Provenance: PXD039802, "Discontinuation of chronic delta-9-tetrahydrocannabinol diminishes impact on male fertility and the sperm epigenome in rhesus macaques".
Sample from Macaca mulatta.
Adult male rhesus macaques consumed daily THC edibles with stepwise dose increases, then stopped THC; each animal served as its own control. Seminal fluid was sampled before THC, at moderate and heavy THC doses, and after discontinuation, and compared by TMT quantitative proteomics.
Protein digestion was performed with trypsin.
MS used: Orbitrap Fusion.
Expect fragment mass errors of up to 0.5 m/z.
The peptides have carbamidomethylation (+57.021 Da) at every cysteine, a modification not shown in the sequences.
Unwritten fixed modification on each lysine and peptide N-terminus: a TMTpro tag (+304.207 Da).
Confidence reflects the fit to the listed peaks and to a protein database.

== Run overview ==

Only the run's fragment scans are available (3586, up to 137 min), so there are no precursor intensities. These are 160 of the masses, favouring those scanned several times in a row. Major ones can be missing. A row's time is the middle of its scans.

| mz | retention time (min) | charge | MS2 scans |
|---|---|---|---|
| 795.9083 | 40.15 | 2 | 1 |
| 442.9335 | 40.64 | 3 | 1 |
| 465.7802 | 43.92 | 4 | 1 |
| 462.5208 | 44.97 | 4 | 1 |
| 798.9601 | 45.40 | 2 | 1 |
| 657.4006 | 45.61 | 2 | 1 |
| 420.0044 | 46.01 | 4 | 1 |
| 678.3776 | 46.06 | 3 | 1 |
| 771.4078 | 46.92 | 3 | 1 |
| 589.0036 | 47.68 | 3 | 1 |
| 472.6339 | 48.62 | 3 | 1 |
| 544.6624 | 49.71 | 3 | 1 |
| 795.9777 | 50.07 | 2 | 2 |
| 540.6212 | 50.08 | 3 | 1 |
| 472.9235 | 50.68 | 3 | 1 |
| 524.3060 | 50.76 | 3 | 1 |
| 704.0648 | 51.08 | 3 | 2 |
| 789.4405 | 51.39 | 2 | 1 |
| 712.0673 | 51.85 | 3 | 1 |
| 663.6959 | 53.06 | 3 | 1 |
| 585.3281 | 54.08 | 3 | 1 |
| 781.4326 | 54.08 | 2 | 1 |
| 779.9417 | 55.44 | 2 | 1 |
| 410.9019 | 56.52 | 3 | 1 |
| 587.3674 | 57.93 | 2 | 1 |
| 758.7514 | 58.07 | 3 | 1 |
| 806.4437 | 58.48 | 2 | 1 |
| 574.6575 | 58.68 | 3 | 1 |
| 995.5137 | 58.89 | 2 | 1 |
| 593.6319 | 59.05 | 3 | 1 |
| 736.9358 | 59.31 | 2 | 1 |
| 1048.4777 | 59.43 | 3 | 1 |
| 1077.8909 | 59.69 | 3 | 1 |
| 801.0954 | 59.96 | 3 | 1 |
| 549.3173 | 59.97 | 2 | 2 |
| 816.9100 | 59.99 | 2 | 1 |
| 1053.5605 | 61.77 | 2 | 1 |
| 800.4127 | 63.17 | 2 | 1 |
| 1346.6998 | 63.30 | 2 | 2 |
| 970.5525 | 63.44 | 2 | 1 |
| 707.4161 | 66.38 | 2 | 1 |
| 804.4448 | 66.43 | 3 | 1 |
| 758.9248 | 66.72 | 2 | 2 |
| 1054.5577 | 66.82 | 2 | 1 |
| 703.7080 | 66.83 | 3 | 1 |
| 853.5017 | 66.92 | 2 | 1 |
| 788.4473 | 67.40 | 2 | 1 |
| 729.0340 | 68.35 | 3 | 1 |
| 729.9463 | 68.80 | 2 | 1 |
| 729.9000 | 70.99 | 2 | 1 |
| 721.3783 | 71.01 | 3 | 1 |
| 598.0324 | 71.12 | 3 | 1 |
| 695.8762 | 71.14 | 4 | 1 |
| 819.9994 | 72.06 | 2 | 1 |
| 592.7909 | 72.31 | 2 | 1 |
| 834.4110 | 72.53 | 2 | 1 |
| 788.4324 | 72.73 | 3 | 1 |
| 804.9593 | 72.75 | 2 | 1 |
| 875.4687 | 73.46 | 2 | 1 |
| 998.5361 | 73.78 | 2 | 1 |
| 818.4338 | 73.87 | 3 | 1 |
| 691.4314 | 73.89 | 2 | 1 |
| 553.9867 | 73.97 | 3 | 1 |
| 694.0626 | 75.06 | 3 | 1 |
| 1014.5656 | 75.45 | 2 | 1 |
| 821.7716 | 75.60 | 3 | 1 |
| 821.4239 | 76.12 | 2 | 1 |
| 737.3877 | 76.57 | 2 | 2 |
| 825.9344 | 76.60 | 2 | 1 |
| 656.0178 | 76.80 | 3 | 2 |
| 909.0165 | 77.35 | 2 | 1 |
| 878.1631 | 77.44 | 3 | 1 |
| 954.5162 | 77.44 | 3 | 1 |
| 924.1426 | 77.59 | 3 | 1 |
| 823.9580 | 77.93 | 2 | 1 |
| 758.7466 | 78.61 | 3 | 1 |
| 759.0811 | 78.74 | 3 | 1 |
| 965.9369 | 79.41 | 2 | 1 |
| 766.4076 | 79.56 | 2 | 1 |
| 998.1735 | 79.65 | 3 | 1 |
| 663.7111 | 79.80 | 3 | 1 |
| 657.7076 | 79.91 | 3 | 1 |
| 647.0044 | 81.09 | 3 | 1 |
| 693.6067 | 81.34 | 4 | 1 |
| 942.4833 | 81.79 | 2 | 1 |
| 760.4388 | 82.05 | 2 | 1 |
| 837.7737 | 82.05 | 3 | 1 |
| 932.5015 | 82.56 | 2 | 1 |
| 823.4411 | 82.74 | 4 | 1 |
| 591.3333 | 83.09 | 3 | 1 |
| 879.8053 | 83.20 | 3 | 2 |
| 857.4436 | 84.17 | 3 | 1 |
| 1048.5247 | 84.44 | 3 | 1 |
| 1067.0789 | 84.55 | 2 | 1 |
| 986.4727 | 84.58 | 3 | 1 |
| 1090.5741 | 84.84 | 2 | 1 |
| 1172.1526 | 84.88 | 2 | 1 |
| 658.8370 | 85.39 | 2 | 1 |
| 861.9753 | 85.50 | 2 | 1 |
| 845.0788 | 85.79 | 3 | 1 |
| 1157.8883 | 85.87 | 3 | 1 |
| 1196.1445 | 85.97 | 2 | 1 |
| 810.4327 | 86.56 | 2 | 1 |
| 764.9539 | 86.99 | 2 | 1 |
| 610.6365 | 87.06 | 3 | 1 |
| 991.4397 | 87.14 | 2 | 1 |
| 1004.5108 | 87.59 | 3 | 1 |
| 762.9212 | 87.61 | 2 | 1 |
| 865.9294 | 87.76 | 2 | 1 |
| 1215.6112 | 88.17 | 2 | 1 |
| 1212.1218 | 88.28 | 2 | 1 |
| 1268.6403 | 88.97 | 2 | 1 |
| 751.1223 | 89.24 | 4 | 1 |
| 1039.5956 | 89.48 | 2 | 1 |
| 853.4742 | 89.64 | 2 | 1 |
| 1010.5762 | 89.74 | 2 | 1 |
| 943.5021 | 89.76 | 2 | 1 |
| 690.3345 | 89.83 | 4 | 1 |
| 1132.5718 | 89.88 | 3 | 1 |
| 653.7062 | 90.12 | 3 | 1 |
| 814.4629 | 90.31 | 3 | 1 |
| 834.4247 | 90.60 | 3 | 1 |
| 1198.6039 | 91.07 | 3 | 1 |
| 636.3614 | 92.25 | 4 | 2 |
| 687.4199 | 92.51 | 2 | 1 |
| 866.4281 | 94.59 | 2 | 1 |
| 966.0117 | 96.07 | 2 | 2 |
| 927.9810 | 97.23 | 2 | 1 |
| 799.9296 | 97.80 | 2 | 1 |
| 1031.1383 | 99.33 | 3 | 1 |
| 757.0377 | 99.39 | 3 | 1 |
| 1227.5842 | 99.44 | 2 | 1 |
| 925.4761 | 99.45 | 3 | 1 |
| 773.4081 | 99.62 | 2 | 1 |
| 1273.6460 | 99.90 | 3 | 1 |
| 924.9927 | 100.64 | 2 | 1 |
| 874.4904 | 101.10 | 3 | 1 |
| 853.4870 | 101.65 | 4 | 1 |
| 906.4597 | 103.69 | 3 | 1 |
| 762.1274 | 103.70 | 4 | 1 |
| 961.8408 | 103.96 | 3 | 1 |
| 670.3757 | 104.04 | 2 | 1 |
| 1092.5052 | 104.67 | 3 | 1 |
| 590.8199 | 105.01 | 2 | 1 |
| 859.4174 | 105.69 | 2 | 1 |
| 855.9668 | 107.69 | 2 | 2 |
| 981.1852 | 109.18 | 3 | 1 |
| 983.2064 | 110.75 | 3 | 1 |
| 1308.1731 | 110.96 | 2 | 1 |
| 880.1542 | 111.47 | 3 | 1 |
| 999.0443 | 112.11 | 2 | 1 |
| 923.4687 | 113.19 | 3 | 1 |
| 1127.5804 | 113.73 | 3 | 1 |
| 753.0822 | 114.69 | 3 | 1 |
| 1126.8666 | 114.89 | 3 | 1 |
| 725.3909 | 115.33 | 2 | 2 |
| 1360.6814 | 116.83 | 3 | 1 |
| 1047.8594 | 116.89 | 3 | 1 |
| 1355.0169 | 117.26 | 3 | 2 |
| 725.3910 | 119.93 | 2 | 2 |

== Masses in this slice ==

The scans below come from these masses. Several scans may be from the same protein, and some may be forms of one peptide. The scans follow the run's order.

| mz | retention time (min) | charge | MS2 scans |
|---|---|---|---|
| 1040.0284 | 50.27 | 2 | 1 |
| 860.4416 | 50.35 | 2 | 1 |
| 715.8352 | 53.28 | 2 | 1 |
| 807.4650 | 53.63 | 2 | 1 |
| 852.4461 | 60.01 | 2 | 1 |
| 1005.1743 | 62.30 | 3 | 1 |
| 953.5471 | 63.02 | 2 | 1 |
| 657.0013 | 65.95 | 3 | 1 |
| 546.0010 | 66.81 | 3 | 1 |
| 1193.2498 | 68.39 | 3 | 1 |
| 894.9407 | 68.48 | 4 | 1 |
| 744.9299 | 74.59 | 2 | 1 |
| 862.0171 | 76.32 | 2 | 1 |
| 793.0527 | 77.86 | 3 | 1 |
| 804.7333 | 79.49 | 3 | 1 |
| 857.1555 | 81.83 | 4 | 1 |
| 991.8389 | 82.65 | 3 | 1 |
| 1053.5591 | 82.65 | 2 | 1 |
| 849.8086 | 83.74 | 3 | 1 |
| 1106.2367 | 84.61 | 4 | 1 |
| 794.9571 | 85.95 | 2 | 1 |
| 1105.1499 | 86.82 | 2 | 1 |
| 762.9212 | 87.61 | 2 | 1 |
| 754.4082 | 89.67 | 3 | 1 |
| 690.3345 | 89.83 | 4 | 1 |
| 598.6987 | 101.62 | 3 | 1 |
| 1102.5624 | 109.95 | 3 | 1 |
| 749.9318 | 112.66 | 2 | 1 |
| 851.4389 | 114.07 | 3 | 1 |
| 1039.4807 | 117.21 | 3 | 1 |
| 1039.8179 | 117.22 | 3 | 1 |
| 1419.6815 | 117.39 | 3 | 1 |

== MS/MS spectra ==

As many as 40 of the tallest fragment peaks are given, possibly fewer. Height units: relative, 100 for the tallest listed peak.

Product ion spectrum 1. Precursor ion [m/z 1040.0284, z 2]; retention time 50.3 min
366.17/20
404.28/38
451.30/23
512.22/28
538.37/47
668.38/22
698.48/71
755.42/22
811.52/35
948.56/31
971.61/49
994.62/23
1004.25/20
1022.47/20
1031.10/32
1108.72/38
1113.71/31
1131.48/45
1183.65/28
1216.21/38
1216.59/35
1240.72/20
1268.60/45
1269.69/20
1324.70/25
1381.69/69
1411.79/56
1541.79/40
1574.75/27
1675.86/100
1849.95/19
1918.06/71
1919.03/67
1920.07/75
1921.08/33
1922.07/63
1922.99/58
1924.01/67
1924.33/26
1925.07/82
Call: VTYSSECHLCSK [confident]
Matched peaks: 404.28 is b1 | 451.30 is y1 | 538.37 is y2 | 668.38 is b3 | 698.48 is y3 | 755.42 is b4 | 811.52 is y4 | 948.56 is y5 | 971.61 is b6 | 1031.10 is precursor-H2O²⁺ | 1108.72 is y6 | 1131.48 is b7 | 1240.72 is a8 | 1268.60 is b8 | 1269.69 is b8 iso1 | 1324.70 is y8 | 1381.69 is b9 | 1411.79 is y9 | 1541.79 is b10 | 1574.75 is y10 | 1675.86 is y11

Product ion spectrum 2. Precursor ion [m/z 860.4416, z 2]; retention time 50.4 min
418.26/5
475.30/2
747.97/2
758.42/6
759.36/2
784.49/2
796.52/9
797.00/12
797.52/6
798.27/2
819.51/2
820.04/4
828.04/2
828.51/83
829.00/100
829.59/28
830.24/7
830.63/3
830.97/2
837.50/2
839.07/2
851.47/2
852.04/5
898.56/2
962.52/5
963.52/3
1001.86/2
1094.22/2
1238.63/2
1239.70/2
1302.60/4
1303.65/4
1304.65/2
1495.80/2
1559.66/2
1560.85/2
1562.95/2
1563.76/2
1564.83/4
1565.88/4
Call: LGPGM(ox)ADM(ox)CK [probable]
Matched peaks: 418.26 is b1 | 475.30 is b2 | 851.47 is precursor-H2O²⁺ | 962.52 is b7 | 963.52 is b7 iso1 | 1302.60 is y9 | 1303.65 is y9 iso1

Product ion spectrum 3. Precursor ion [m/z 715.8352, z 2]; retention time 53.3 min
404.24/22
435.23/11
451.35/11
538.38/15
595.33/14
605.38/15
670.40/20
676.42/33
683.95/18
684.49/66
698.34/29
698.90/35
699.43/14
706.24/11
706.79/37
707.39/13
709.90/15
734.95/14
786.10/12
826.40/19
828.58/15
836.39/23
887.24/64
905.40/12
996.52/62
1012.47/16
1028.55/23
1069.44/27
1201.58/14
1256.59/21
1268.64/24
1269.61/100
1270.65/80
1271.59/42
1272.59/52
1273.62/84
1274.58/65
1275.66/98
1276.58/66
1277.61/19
Call: GGWACCPYR [confident]
Matched peaks: 435.23 is y3 | 595.33 is y4 | 605.38 is b3 | 676.42 is b4 | 706.79 is precursor-H2O²⁺ | 826.40 is y6 | 836.39 is b5 | 996.52 is b6 | 1012.47 is y7 | 1069.44 is y8 | 1256.59 is b8

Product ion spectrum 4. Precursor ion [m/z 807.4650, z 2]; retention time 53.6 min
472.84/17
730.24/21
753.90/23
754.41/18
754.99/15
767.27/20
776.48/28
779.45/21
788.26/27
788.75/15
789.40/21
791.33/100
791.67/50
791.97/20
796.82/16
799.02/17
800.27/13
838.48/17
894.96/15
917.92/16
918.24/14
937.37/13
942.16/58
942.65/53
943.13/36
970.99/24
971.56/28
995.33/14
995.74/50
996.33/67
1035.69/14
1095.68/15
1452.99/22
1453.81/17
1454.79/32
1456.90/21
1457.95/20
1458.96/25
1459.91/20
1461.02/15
Call: unknown

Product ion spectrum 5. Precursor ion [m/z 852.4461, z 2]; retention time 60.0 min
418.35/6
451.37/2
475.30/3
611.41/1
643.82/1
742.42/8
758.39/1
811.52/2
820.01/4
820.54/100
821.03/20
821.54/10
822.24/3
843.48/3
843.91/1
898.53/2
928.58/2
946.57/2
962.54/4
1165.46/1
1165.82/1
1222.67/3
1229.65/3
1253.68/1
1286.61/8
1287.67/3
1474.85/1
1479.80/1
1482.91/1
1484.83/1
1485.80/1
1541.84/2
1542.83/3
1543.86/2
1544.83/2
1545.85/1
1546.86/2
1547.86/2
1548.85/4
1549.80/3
Against scan 2, this peptide measures about 15.99 Da lighter. Shared peaks include scan 2's b1, b2 and b7. Shifted by that mass: that scan's y9 to 1286.61.
Call: LGPGM(ox)ADMCK [probable]
Matched peaks: 418.35 is b1 | 451.37 is y1 | 475.30 is b2 | 742.42 is y3 | 843.48 is precursor-H2O²⁺ | 962.54 is b7 | 1229.65 is y8 | 1286.61 is y9 | 1287.67 is y9 iso1

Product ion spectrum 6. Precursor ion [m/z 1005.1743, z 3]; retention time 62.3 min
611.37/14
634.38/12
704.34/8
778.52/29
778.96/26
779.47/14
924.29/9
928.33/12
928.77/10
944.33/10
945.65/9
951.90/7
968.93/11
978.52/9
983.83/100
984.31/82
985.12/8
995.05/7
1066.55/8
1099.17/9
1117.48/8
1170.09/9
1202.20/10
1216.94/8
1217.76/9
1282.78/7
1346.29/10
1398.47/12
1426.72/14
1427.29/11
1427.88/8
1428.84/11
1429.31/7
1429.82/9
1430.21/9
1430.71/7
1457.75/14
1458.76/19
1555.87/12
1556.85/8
Call: DVDECSLKPNM(ox)CGTAVCK isolated at M+1 [likely] or DVDECSLKPN(deam)M(ox)CGTAVCK [unlikely]
The extra dalton could be deamidation or an isotope peak.
Matched peaks, assuming the first: 611.37 is y2 | 634.38 is b3 | 778.52 is b8²⁺ | 945.65 is y11²⁺ | 1457.75 is y10 | 1555.87 is b8 | 1556.85 is b8 iso1

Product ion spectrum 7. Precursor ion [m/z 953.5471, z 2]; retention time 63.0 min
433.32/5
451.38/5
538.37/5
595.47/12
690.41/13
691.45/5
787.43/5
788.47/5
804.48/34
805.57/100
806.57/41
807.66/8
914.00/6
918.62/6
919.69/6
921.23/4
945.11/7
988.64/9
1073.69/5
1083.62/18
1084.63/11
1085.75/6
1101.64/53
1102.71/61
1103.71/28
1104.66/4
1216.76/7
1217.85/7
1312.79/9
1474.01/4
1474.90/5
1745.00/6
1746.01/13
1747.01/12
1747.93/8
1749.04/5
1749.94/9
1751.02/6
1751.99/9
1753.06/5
Call: QQENPSLPLGSK [confident]
Matched peaks: 451.38 is y1 | 538.37 is y2 | 595.47 is y3 | 690.41 is b3 | 787.43 is b4-NH3 | 788.47 is y5-NH3 | 804.48 is b4 | 805.57 is y5 | 806.57 is y5 iso1 | 918.62 is y6 | 988.64 is b6 or y7-NH3 | 1073.69 is a7 | 1083.62 is b7-H2O | 1101.64 is b7 | 1102.71 is y8 | 1103.71 is y8 iso1 | 1216.76 is y9 | 1217.85 is y9 iso1 | 1474.01 is y11 | 1474.90 is y11 iso1

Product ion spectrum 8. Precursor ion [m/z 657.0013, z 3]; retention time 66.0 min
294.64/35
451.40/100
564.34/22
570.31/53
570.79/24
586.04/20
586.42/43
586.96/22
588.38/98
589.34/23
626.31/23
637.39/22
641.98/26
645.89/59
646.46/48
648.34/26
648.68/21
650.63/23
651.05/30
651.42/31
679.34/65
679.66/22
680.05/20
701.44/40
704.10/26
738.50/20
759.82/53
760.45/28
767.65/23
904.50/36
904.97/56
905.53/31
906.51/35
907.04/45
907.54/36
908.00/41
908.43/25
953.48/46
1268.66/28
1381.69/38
Call: QMDCNWELHK [confident]
Matched peaks: 451.40 is y1 | 564.34 is b2 | 570.31 is b6²⁺ | 588.38 is y2 | 589.34 is y2 iso1 | 645.89 is y7²⁺ | 651.05 is precursor-H2O³⁺ | 679.34 is b3 | 701.44 is y3 | 759.82 is b9²⁺ | 953.48 is b5 | 1268.66 is b7 | 1381.69 is b8

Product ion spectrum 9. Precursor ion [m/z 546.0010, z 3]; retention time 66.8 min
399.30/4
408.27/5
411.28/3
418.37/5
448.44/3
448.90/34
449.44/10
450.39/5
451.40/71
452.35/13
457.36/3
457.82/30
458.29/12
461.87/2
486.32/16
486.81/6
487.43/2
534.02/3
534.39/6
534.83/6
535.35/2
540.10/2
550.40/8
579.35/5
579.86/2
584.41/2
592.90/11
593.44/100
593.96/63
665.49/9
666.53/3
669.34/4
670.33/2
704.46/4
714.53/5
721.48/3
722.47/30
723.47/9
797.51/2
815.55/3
Call: LPAQTVGDVK [confident]
Matched peaks: 408.27 is b5²⁺ | 411.28 is y5²⁺ | 418.37 is b1 | 448.90 is b6-H2O²⁺ | 451.40 is y1 | 452.35 is y1 iso1 | 457.82 is b6²⁺ | 461.87 is y6²⁺ | 486.32 is b7²⁺ | 550.40 is y2 | 593.44 is b9²⁺ | 665.49 is y3 | 666.53 is y3 iso1 | 704.46 is y4-H2O | 714.53 is b4 | 722.47 is y4 | 723.47 is y4 iso1 | 797.51 is b5-H2O | 815.55 is b5

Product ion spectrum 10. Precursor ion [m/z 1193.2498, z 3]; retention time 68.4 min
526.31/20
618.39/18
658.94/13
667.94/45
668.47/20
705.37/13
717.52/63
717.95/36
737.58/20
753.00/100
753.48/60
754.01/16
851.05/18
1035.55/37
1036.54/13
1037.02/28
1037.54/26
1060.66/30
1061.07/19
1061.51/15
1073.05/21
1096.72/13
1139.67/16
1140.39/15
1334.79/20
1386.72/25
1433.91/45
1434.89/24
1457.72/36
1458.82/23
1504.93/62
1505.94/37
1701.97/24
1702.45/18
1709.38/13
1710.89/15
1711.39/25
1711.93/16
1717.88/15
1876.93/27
Call: KGPCPSVVAPVCGSDASTYSNECELQR isolated at M+1 [likely]
Matched peaks: 526.31 is b4²⁺ | 618.39 is b6²⁺ | 667.94 is b7²⁺ | 705.37 is y5 | 717.52 is b8²⁺ | 737.58 is b1 | 753.00 is b9²⁺ | 851.05 is b11²⁺ | 1035.55 is y8 | 1036.54 is y8 iso1 | 1037.02 is y18²⁺ | 1060.66 is b15²⁺ | 1139.67 is b17²⁺ | 1334.79 is b7 or y24-H2O²⁺ | 1386.72 is y11 | 1433.91 is b8 | 1434.89 is b8 iso1 | 1457.72 is y12 | 1458.82 is y12 iso1 | 1504.93 is b9 | 1505.94 is b9 iso1 | 1701.97 is b26²⁺ | 1876.93 is y16

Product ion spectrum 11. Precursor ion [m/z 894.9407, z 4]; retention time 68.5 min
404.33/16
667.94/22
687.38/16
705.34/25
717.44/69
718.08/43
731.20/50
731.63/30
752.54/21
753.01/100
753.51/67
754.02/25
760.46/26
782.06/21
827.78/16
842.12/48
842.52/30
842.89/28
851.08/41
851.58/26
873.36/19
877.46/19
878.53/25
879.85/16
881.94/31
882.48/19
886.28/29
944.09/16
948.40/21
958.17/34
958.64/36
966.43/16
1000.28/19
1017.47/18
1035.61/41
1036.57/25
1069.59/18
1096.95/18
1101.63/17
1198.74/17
Call: KGPCPSVVAPVCGSDASTYSNECELQR [probable]
Matched peaks: 667.94 is b7²⁺ | 687.38 is y5-H2O | 705.34 is y5 | 717.44 is b8²⁺ | 753.01 is b9²⁺ | 851.08 is b11²⁺ | 948.40 is y7 | 1017.47 is y8-H2O | 1035.61 is y8 | 1036.57 is y8 iso1 | 1198.74 is y9

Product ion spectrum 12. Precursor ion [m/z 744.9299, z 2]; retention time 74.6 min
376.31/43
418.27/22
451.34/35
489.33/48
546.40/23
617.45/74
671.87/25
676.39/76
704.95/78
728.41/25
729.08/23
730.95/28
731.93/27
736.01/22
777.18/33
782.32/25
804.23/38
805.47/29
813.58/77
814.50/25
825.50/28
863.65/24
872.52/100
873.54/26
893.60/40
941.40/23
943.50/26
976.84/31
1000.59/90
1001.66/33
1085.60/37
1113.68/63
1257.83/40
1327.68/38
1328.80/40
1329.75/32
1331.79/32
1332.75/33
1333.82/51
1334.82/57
Call: ALGAPVPAFEGR [confident]
Matched peaks: 376.31 is b1 | 489.33 is b2 | 546.40 is b3 | 617.45 is b4 | 676.39 is y6 | 736.01 is precursor-H2O²⁺ | 813.58 is b6 | 814.50 is b6 iso1 | 872.52 is y8 | 873.54 is y8 iso1 | 943.50 is y9 | 1000.59 is y10 | 1001.66 is y10 iso1 | 1113.68 is y11 | 1257.83 is b10

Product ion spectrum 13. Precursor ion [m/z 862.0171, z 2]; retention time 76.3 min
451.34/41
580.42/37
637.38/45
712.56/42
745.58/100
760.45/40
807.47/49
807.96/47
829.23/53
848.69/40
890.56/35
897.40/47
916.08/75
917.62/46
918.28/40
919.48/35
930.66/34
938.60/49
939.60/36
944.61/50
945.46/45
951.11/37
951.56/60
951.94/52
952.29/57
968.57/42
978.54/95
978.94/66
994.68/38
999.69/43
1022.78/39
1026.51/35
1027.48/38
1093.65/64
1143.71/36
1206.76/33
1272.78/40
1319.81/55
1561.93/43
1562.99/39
Call: VILDGNNLEK [confident]
Matched peaks: 451.34 is y1 | 580.42 is y2 | 745.58 is b4 | 807.47 is y4 | 978.54 is y6 | 1093.65 is y7 | 1143.71 is b8 | 1206.76 is y8 | 1272.78 is b9 | 1319.81 is y9

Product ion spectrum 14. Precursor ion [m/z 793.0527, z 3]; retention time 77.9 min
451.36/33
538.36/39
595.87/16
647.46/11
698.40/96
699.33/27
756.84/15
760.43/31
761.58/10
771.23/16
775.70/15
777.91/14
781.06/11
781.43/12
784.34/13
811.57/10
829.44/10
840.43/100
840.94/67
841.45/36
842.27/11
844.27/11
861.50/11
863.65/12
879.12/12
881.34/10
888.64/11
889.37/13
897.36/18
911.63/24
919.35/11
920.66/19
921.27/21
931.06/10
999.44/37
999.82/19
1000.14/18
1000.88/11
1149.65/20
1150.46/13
Call: YYQENFCEQICSK [confident]
Matched peaks: 451.36 is y1 | 538.36 is y2 | 698.40 is y3 | 699.33 is y3 iso1 | 784.34 is b9²⁺ | 811.57 is y4 | 840.43 is b10²⁺ | 888.64 is b4 | 911.63 is b11-H2O²⁺ | 920.66 is b11²⁺ | 1149.65 is b6 | 1150.46 is b6 iso1

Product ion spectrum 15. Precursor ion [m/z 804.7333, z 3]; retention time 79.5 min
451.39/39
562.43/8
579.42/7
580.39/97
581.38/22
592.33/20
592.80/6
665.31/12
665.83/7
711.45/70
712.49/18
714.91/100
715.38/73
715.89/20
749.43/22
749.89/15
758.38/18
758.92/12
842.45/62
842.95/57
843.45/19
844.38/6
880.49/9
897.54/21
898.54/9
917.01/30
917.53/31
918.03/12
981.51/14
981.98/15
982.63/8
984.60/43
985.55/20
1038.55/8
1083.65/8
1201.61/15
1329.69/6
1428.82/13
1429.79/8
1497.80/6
Call: GTCEQGTYQVSWMEK [confident]
Matched peaks: 451.39 is y1 | 562.43 is y2-H2O | 580.39 is y2 | 581.38 is y2 iso1 | 592.33 is b8-H2O²⁺ | 665.31 is b9²⁺ | 711.45 is y3 | 712.49 is y3 iso1 | 714.91 is b10²⁺ | 749.43 is b11-H2O²⁺ | 758.38 is b11²⁺ | 842.45 is b12-H2O²⁺ | 880.49 is b5 | 897.54 is y4 | 898.54 is y4 iso1 | 917.01 is b13²⁺ | 981.51 is b14²⁺ | 984.60 is y5 | 985.55 is y5 iso1 | 1038.55 is b7 | 1083.65 is y6 | 1201.61 is b8 | 1329.69 is b9 | 1428.82 is b10 | 1429.79 is b10 iso1 | 1497.80 is b11-H2O

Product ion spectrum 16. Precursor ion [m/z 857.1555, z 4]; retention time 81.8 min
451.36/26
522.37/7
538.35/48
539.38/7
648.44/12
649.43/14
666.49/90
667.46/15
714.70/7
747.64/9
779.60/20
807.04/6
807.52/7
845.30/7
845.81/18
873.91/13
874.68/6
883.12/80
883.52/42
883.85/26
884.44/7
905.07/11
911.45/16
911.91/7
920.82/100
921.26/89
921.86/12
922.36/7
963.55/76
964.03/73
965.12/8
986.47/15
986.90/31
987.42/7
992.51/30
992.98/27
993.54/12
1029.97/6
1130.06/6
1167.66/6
Call: AICCSDHLHCCPQDTVCDLIQSK [probable]
Matched peaks: 451.36 is y1 | 538.35 is y2 | 539.38 is y2 iso1 | 648.44 is y3-H2O | 649.43 is b3 | 666.49 is y3 | 667.46 is y3 iso1 | 779.60 is y4 | 883.12 is b19³⁺ | 963.55 is b21³⁺ or b13-H2O²⁺ | 992.51 is b22³⁺ | 1029.97 is b14²⁺ | 1130.06 is b16²⁺ | 1167.66 is y7

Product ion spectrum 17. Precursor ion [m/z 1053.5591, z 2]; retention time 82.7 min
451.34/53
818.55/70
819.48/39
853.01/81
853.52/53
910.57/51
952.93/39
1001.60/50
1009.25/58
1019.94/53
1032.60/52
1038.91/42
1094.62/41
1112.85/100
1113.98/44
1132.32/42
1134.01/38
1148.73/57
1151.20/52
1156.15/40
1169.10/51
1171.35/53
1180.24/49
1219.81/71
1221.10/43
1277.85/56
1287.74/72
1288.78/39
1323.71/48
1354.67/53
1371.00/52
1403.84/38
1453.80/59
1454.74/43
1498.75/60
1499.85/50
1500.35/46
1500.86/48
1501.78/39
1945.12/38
Call: unassigned

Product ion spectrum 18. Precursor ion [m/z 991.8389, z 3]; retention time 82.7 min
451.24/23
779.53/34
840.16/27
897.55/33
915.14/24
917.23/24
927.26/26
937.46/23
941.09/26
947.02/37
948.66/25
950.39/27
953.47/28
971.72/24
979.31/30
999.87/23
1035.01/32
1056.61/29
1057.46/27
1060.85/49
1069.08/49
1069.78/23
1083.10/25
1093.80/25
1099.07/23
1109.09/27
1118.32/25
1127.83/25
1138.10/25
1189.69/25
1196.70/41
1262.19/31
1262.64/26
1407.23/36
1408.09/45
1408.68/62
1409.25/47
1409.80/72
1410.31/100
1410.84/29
Call: GEMSRPGEVCSALNLCESLQK [probable]
Matched peaks: 451.24 is y1 | 779.53 is y4 | 840.16 is b13²⁺ | 953.47 is b15²⁺ | 1262.19 is b20²⁺ | 1408.68 is y9

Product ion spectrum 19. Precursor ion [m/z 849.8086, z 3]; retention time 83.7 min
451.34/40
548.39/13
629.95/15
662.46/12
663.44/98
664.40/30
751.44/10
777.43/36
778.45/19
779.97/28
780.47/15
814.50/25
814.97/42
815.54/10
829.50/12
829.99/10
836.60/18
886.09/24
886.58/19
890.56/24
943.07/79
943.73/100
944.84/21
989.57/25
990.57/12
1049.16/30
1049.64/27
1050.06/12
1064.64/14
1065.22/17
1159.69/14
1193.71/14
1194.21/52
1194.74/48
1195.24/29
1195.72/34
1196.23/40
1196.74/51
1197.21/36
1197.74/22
Call: DLEDIVGGGEYKPDK [confident]
Matched peaks: 451.34 is y1 | 548.39 is y2-H2O or y4²⁺ | 629.95 is y5²⁺ | 662.46 is b3 | 663.44 is y3 | 664.40 is y3 iso1 | 751.44 is y8²⁺ | 777.43 is b4 | 778.45 is b4 iso1 | 779.97 is y9²⁺ | 829.50 is y10²⁺ | 886.09 is y11²⁺ | 890.56 is b5 | 943.07 is b12²⁺ | 943.73 is y12²⁺ | 989.57 is b6 | 990.57 is b6 iso1 | 1049.16 is b14²⁺ | 1064.64 is y14²⁺

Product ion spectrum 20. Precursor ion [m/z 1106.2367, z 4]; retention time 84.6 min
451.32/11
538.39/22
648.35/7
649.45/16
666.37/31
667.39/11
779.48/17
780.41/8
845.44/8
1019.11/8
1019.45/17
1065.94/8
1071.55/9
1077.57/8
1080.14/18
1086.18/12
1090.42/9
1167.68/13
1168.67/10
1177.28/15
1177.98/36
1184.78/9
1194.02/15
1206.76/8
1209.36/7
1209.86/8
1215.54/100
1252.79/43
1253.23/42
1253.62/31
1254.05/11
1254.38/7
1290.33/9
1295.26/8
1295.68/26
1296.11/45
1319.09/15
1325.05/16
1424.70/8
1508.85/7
Call: YGCCPM(ox)PNAICCSDHLHCCPQDTVCDLIQSK isolated at M+1 [possible] or YGCCPM(ox)PN(deam)AICCSDHLHCCPQDTVCDLIQSK [unlikely] or YGCCPM(ox)PNAICCSDHLHCCPQ(deam)DTVCDLIQSK [unlikely]
Matched peaks, assuming the first: 451.32 is y1 | 538.39 is y2 | 648.35 is y3-H2O | 649.45 is y3-NH3 | 666.37 is y3 | 667.39 is y3 iso1 | 779.48 is y4 | 780.41 is y4 iso1 | 845.44 is b4 | 1019.11 is b22³⁺ | 1167.68 is y7 | 1168.67 is y7 iso1 | 1177.28 is b26³⁺ | 1252.79 is b28³⁺ | 1295.26 is b29³⁺

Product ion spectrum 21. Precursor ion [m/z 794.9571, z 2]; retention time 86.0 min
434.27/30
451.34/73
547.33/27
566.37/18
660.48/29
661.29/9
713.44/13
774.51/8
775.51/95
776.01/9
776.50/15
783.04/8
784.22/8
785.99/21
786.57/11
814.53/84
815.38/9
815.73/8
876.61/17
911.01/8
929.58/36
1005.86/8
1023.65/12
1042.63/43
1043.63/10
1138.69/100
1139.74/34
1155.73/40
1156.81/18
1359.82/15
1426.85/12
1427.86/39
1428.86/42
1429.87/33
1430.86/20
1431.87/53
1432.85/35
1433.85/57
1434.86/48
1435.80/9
Call: EILDTFDK [confident]
Matched peaks: 434.27 is b1 | 451.34 is y1 | 547.33 is b2 | 566.37 is y2 | 660.48 is b3 | 661.29 is b3 iso1 | 713.44 is y3 | 775.51 is b4 | 785.99 is precursor-H2O²⁺ | 814.53 is y4 | 815.38 is y4 iso1 | 876.61 is b5 | 929.58 is y5 | 1023.65 is b6 | 1042.63 is y6 | 1043.63 is y6 iso1 | 1138.69 is b7 | 1139.74 is b7 iso1 | 1155.73 is y7 | 1156.81 is y7 iso1

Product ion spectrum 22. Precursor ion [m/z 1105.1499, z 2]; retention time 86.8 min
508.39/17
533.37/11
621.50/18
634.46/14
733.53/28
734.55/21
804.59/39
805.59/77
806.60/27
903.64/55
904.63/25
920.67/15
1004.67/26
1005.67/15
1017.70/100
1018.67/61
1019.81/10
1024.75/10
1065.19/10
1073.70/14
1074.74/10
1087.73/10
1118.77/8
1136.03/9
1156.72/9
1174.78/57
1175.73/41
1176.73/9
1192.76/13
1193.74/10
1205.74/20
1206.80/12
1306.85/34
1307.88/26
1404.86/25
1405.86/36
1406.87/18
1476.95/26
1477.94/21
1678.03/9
Call: unknown

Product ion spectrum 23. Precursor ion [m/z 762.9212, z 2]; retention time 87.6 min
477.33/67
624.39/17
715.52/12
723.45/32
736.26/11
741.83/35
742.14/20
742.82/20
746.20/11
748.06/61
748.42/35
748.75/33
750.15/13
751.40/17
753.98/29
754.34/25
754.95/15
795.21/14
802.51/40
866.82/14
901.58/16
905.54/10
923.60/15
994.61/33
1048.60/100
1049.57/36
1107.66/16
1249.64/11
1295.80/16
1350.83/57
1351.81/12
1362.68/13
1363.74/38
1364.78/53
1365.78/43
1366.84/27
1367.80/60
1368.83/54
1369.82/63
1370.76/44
Call: GDFVSLALQDR [confident]
Matched peaks: 477.33 is b2 | 624.39 is b3 | 715.52 is y6 | 723.45 is b4 | 753.98 is precursor-H2O²⁺ | 802.51 is y7 | 901.58 is y8 | 905.54 is b6-H2O | 923.60 is b6 | 994.61 is b7 | 1048.60 is y9 | 1049.57 is y9 iso1 | 1107.66 is b8 | 1350.83 is b10 | 1351.81 is b10 iso1

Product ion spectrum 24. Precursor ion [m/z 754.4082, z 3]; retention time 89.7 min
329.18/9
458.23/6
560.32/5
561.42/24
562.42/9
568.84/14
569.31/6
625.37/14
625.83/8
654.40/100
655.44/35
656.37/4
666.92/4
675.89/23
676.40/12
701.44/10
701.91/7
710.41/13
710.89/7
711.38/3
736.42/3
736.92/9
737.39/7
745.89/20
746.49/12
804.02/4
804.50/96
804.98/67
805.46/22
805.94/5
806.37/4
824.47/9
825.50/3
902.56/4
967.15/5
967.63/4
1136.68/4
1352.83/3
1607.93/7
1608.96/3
Call: FDTGSGPAVLTSAVPVEPGR [probable]
Matched peaks: 329.18 is y3 | 458.23 is y4 | 568.84 is b9²⁺ | 625.37 is b10²⁺ | 654.40 is y6 | 655.44 is y6 iso1 | 666.92 is b11-H2O²⁺ | 675.89 is b11²⁺ | 710.41 is b12-H2O²⁺ | 736.42 is y7-NH3 | 745.89 is b13-H2O²⁺ | 804.50 is b14²⁺ | 824.47 is y8 | 825.50 is y8 iso1 | 902.56 is b16²⁺ | 967.15 is b17²⁺ | 1136.68 is b9 | 1607.93 is b14 | 1608.96 is b14 iso1

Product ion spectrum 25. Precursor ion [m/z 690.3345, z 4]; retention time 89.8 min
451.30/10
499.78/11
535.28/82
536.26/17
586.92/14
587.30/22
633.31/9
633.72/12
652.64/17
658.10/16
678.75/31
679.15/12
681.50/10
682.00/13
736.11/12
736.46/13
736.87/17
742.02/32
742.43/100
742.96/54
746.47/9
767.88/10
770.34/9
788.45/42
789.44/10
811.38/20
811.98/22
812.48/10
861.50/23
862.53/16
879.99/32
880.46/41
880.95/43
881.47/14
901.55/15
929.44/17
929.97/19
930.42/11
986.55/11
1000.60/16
Call: DDPGVLVHSCNFDHGLCGWIR [confident]
Matched peaks: 499.78 is y8²⁺ | 535.28 is b2 | 536.26 is b2 iso1 | 587.30 is y14³⁺ | 742.43 is y19³⁺ | 767.88 is y12²⁺ | 788.45 is b5 | 789.44 is b5 iso1 | 811.38 is y13²⁺ | 861.50 is y7 | 862.53 is y7 iso1 | 879.99 is y14²⁺ | 880.95 is b13²⁺ | 901.55 is b6 | 929.44 is y15²⁺ | 1000.60 is b7

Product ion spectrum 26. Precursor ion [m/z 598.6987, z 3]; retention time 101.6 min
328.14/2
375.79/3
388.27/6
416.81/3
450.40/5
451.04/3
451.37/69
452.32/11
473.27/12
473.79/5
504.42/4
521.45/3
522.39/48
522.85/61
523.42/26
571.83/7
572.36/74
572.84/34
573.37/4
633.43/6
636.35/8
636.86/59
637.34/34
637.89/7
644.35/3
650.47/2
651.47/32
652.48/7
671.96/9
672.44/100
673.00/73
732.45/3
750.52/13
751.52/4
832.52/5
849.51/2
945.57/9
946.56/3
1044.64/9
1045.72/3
Call: LEDVALVVEAK [confident]
Matched peaks: 375.79 is y4²⁺ | 451.37 is y1 | 452.32 is y1 iso1 | 504.42 is y2-H2O | 522.39 is y2 | 522.85 is b7²⁺ | 572.36 is b8²⁺ | 633.43 is y3-H2O | 636.86 is b9²⁺ | 644.35 is b3-H2O | 651.47 is y3 | 652.48 is y3 iso1 | 672.44 is b10²⁺ | 732.45 is y4-H2O | 750.52 is y4 | 751.52 is y4 iso1 | 832.52 is b5 | 849.51 is y5 | 945.57 is b6 | 946.56 is b6 iso1 | 1044.64 is b7 | 1045.72 is b7 iso1

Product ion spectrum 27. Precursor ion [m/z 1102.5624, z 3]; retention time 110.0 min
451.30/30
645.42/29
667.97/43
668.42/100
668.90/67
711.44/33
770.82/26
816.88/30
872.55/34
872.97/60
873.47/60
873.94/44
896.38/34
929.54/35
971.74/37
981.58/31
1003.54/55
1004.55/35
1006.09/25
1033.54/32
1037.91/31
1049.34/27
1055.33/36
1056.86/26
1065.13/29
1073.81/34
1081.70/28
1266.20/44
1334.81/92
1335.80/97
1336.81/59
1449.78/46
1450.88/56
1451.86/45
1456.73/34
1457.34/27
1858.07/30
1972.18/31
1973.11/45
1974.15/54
Call: VCNPNNPQECLLLDPGLNEIMEK [probable]
Matched peaks: 451.30 is y1 | 667.97 is y9²⁺ | 711.44 is y3 | 872.55 is b12²⁺ | 1003.54 is b6 | 1004.55 is b6 iso1 | 1266.20 is y19²⁺ | 1334.81 is y9 | 1335.80 is y9 iso1 | 1449.78 is y10 | 1972.18 is b14 | 1973.11 is b14 iso1

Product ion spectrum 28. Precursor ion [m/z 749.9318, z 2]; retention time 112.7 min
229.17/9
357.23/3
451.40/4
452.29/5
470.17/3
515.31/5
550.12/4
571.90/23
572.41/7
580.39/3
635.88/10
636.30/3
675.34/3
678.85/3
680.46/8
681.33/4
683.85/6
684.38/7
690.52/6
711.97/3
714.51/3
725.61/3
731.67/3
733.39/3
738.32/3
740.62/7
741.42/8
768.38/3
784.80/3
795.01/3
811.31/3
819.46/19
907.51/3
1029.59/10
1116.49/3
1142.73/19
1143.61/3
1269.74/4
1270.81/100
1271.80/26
Call: WAQEPLLQPL [confident]
Matched peaks: 229.17 is y2 | 357.23 is y3 | 452.29 is y4-H2O | 680.46 is y6 | 681.33 is y6 iso1 | 690.52 is b3 | 819.46 is b4 | 1029.59 is b6 | 1142.73 is b7 | 1143.61 is b7 iso1 | 1270.81 is b8 | 1271.80 is b8 iso1

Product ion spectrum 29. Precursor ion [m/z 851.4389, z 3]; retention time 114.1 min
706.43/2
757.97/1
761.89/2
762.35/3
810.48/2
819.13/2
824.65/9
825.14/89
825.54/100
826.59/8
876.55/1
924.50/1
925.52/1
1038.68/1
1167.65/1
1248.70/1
Call: AQSDGIWGEHEIDYILFVR [probable]
Matched peaks: 706.43 is b4 | 810.48 is y6 | 876.55 is b6 | 1038.68 is y8 | 1248.70 is b9

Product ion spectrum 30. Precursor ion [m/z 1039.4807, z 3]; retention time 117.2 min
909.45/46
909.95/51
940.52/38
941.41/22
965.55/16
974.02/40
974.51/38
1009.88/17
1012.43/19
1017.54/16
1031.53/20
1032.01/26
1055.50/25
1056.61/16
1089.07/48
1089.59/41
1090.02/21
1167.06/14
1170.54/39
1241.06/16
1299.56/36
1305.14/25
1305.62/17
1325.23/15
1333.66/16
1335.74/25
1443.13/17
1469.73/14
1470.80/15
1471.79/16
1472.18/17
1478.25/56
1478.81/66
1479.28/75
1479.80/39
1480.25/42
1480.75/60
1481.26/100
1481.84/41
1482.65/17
Call: FCNVDDDELREYCIQAFESFVR [probable]
Matched peaks: 909.95 is y14²⁺ | 940.52 is b5 | 941.41 is b5 iso1 | 974.02 is y15²⁺ | 1031.53 is y16²⁺ | 1055.50 is b6 | 1056.61 is b6 iso1 | 1089.07 is y17²⁺ | 1167.06 is b16²⁺ | 1170.54 is b7 | 1241.06 is b17²⁺ | 1299.56 is b8 | 1305.14 is b18²⁺ | 1471.79 is b21²⁺

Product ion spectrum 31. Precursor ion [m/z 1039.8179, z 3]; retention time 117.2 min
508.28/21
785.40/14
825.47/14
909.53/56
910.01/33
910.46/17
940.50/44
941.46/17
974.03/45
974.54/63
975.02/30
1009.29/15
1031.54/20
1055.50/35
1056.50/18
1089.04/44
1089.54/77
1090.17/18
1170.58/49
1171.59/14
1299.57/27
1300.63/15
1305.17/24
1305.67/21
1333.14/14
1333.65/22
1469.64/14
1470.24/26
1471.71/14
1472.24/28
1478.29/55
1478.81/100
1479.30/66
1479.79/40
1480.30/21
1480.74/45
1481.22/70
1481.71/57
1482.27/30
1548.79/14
Call: FCNVDDDELREYCIQAFESFVR isolated at M+1 [possible]
Matched peaks: 508.28 is y4 | 825.47 is b4 | 909.53 is y14²⁺ | 940.50 is b5 | 941.46 is b5 iso1 | 974.03 is y15²⁺ | 1031.54 is y16²⁺ | 1055.50 is b6 | 1056.50 is b6 iso1 | 1089.04 is y17²⁺ | 1170.58 is b7 | 1171.59 is b7 iso1 | 1299.57 is b8 | 1300.63 is b8 iso1 | 1305.17 is b18²⁺ | 1333.14 is y21²⁺ | 1471.71 is b21²⁺ | 1548.79 is y12

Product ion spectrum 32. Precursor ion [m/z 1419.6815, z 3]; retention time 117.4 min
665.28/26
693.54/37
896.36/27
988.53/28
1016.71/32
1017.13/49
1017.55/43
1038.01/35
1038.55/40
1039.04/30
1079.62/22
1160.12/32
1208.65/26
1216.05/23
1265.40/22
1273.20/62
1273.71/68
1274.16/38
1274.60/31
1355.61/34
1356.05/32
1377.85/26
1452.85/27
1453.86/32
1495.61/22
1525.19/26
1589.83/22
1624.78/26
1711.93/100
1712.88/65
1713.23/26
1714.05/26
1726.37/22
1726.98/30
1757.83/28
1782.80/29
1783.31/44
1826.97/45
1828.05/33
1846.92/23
Call: ACEPIIQNFCHDVADN(deam)QIDSGDLMECLIQNK [possible] or ACEPIIQN(deam)FCHDVADNQIDSGDLMECLIQNK [unlikely] or ACEPIIQNFCHDVADNQ(deam)IDSGDLMECLIQNK [unlikely] or ACEPIIQ(deam)NFCHDVADNQIDSGDLMECLIQNK [unlikely]
Localization is not certain.
Matched peaks, assuming the first: 665.28 is b3 | 693.54 is y3 | 988.53 is b6 | 1038.01 is b15²⁺ | 1079.62 is y6 | 1208.65 is y7 | 1216.05 is b18²⁺ | 1273.71 is b19²⁺ | 1377.85 is b9 | 1452.85 is y9 | 1525.19 is b24²⁺ | 1589.83 is b25²⁺ | 1624.78 is y11 | 1711.93 is y12 | 1712.88 is y12 iso1 | 1726.37 is b27²⁺ | 1782.80 is b28²⁺ | 1826.97 is y13 | 1828.05 is y13 iso1 | 1846.92 is b29²⁺

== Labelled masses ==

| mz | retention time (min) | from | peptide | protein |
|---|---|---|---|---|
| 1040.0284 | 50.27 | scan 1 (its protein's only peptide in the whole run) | VTYSSECHLCSK | SPINK8 (rests on one peptide) |
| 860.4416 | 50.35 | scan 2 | LGPGM(ox)ADM(ox)CK | Prosaposin (G7N278) |
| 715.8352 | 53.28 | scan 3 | GGWACCPYR | GRN |
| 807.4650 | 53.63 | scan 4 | unknown | - |
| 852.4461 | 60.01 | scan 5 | LGPGM(ox)ADMCK | Prosaposin (G7N278) |
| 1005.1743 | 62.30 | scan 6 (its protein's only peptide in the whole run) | DVDECSLKPNM(ox)CGTAVCK isolated at M+1 (uncertain) | PROS1, if the peptide is right (rests on one peptide) |
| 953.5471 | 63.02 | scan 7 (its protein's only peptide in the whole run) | QQENPSLPLGSK | SPINT2 (rests on one peptide) |
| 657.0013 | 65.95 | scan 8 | QMDCNWELHK | XPNPEP2 |
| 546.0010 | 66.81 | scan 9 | LPAQTVGDVK | GRN |
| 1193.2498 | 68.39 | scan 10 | KGPCPSVVAPVCGSDASTYSNECELQR isolated at M+1 (uncertain) | AGRN, if the peptide is right |
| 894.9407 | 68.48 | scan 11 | KGPCPSVVAPVCGSDASTYSNECELQR | AGRN |
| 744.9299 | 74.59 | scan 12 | ALGAPVPAFEGR | AGRN |
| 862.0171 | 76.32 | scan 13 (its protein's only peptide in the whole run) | VILDGNNLEK | PTGR2 (rests on one peptide) |
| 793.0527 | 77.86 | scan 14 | YYQENFCEQICSK | Complement component C6 (F7HG52) |
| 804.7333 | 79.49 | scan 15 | GTCEQGTYQVSWMEK | GRN |
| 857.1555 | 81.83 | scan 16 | AICCSDHLHCCPQDTVCDLIQSK | GRN |
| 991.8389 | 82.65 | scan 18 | GEMSRPGEVCSALNLCESLQK | Prosaposin (G7N278) |
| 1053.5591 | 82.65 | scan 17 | unknown | - |
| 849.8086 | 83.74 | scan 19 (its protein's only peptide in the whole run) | DLEDIVGGGEYKPDK | CD99L2 (rests on one peptide) |
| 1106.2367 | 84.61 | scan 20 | YGCCPM(ox)PNAICCSDHLHCCPQDTVCDLIQSK isolated at M+1 (only a guess) | GRN, if the peptide is right |
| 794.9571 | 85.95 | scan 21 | EILDTFDK | Prosaposin (G7N278) |
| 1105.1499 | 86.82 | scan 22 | unknown | - |
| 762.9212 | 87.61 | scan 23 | GDFVSLALQDR | AGRN |
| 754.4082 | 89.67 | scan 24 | FDTGSGPAVLTSAVPVEPGR | AGRN |
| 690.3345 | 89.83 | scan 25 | DDPGVLVHSCNFDHGLCGWIR | NPNT |
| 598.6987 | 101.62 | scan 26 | LEDVALVVEAK | XPNPEP2 |
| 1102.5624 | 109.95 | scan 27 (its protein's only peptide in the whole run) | VCNPNNPQECLLLDPGLNEIMEK | ACE2 (rests on one peptide) |
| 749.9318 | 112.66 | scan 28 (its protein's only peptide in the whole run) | WAQEPLLQPL | C20H16orf89 (rests on one peptide) |
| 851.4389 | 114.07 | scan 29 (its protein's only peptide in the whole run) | AQSDGIWGEHEIDYILFVR | Isopentenyl-diphosphate Delta-isomerase 1 (G7N1H2) (rests on one peptide) |
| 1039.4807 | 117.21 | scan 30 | FCNVDDDELREYCIQAFESFVR | CAND1 |
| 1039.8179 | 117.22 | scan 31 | FCNVDDDELREYCIQAFESFVR isolated at M+1 (only a guess) | CAND1, if the peptide is right |
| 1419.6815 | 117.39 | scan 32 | ACEPIIQNFCHDVADN(deam)QIDSGDLMECLIQNK (only a guess) | GLG1, if the peptide is right |

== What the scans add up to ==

- Scans 2, 5, 18 and 21: 3 peptides of Prosaposin (EGK_19750, G7N278). These scans cover residues 123-143, 233-242 and 337-344 of its 562 residues.
- Scans 3, 9, 15 and 16: 4 peptides of Progranulin (GRN, F7HAN1). These scans cover residues 237-259, 274-283, 333-347 and 539-547 of its 593 residues. Scan 20 may belong here too.
- Scans 8 and 26: 2 peptides of Xaa-Pro aminopeptidase 2 (XPNPEP2, A0A1D5RFF9). These scans cover residues 124-133 and 568-578 of its 674 residues.
- Scans 11, 12, 23 and 24: 4 peptides of Agrin (AGRN, A0A1D5QLN8). These scans cover residues 198-224, 1368-1379, 1433-1452 and 1687-1697 of its 2067 residues. Scan 10 may belong here too.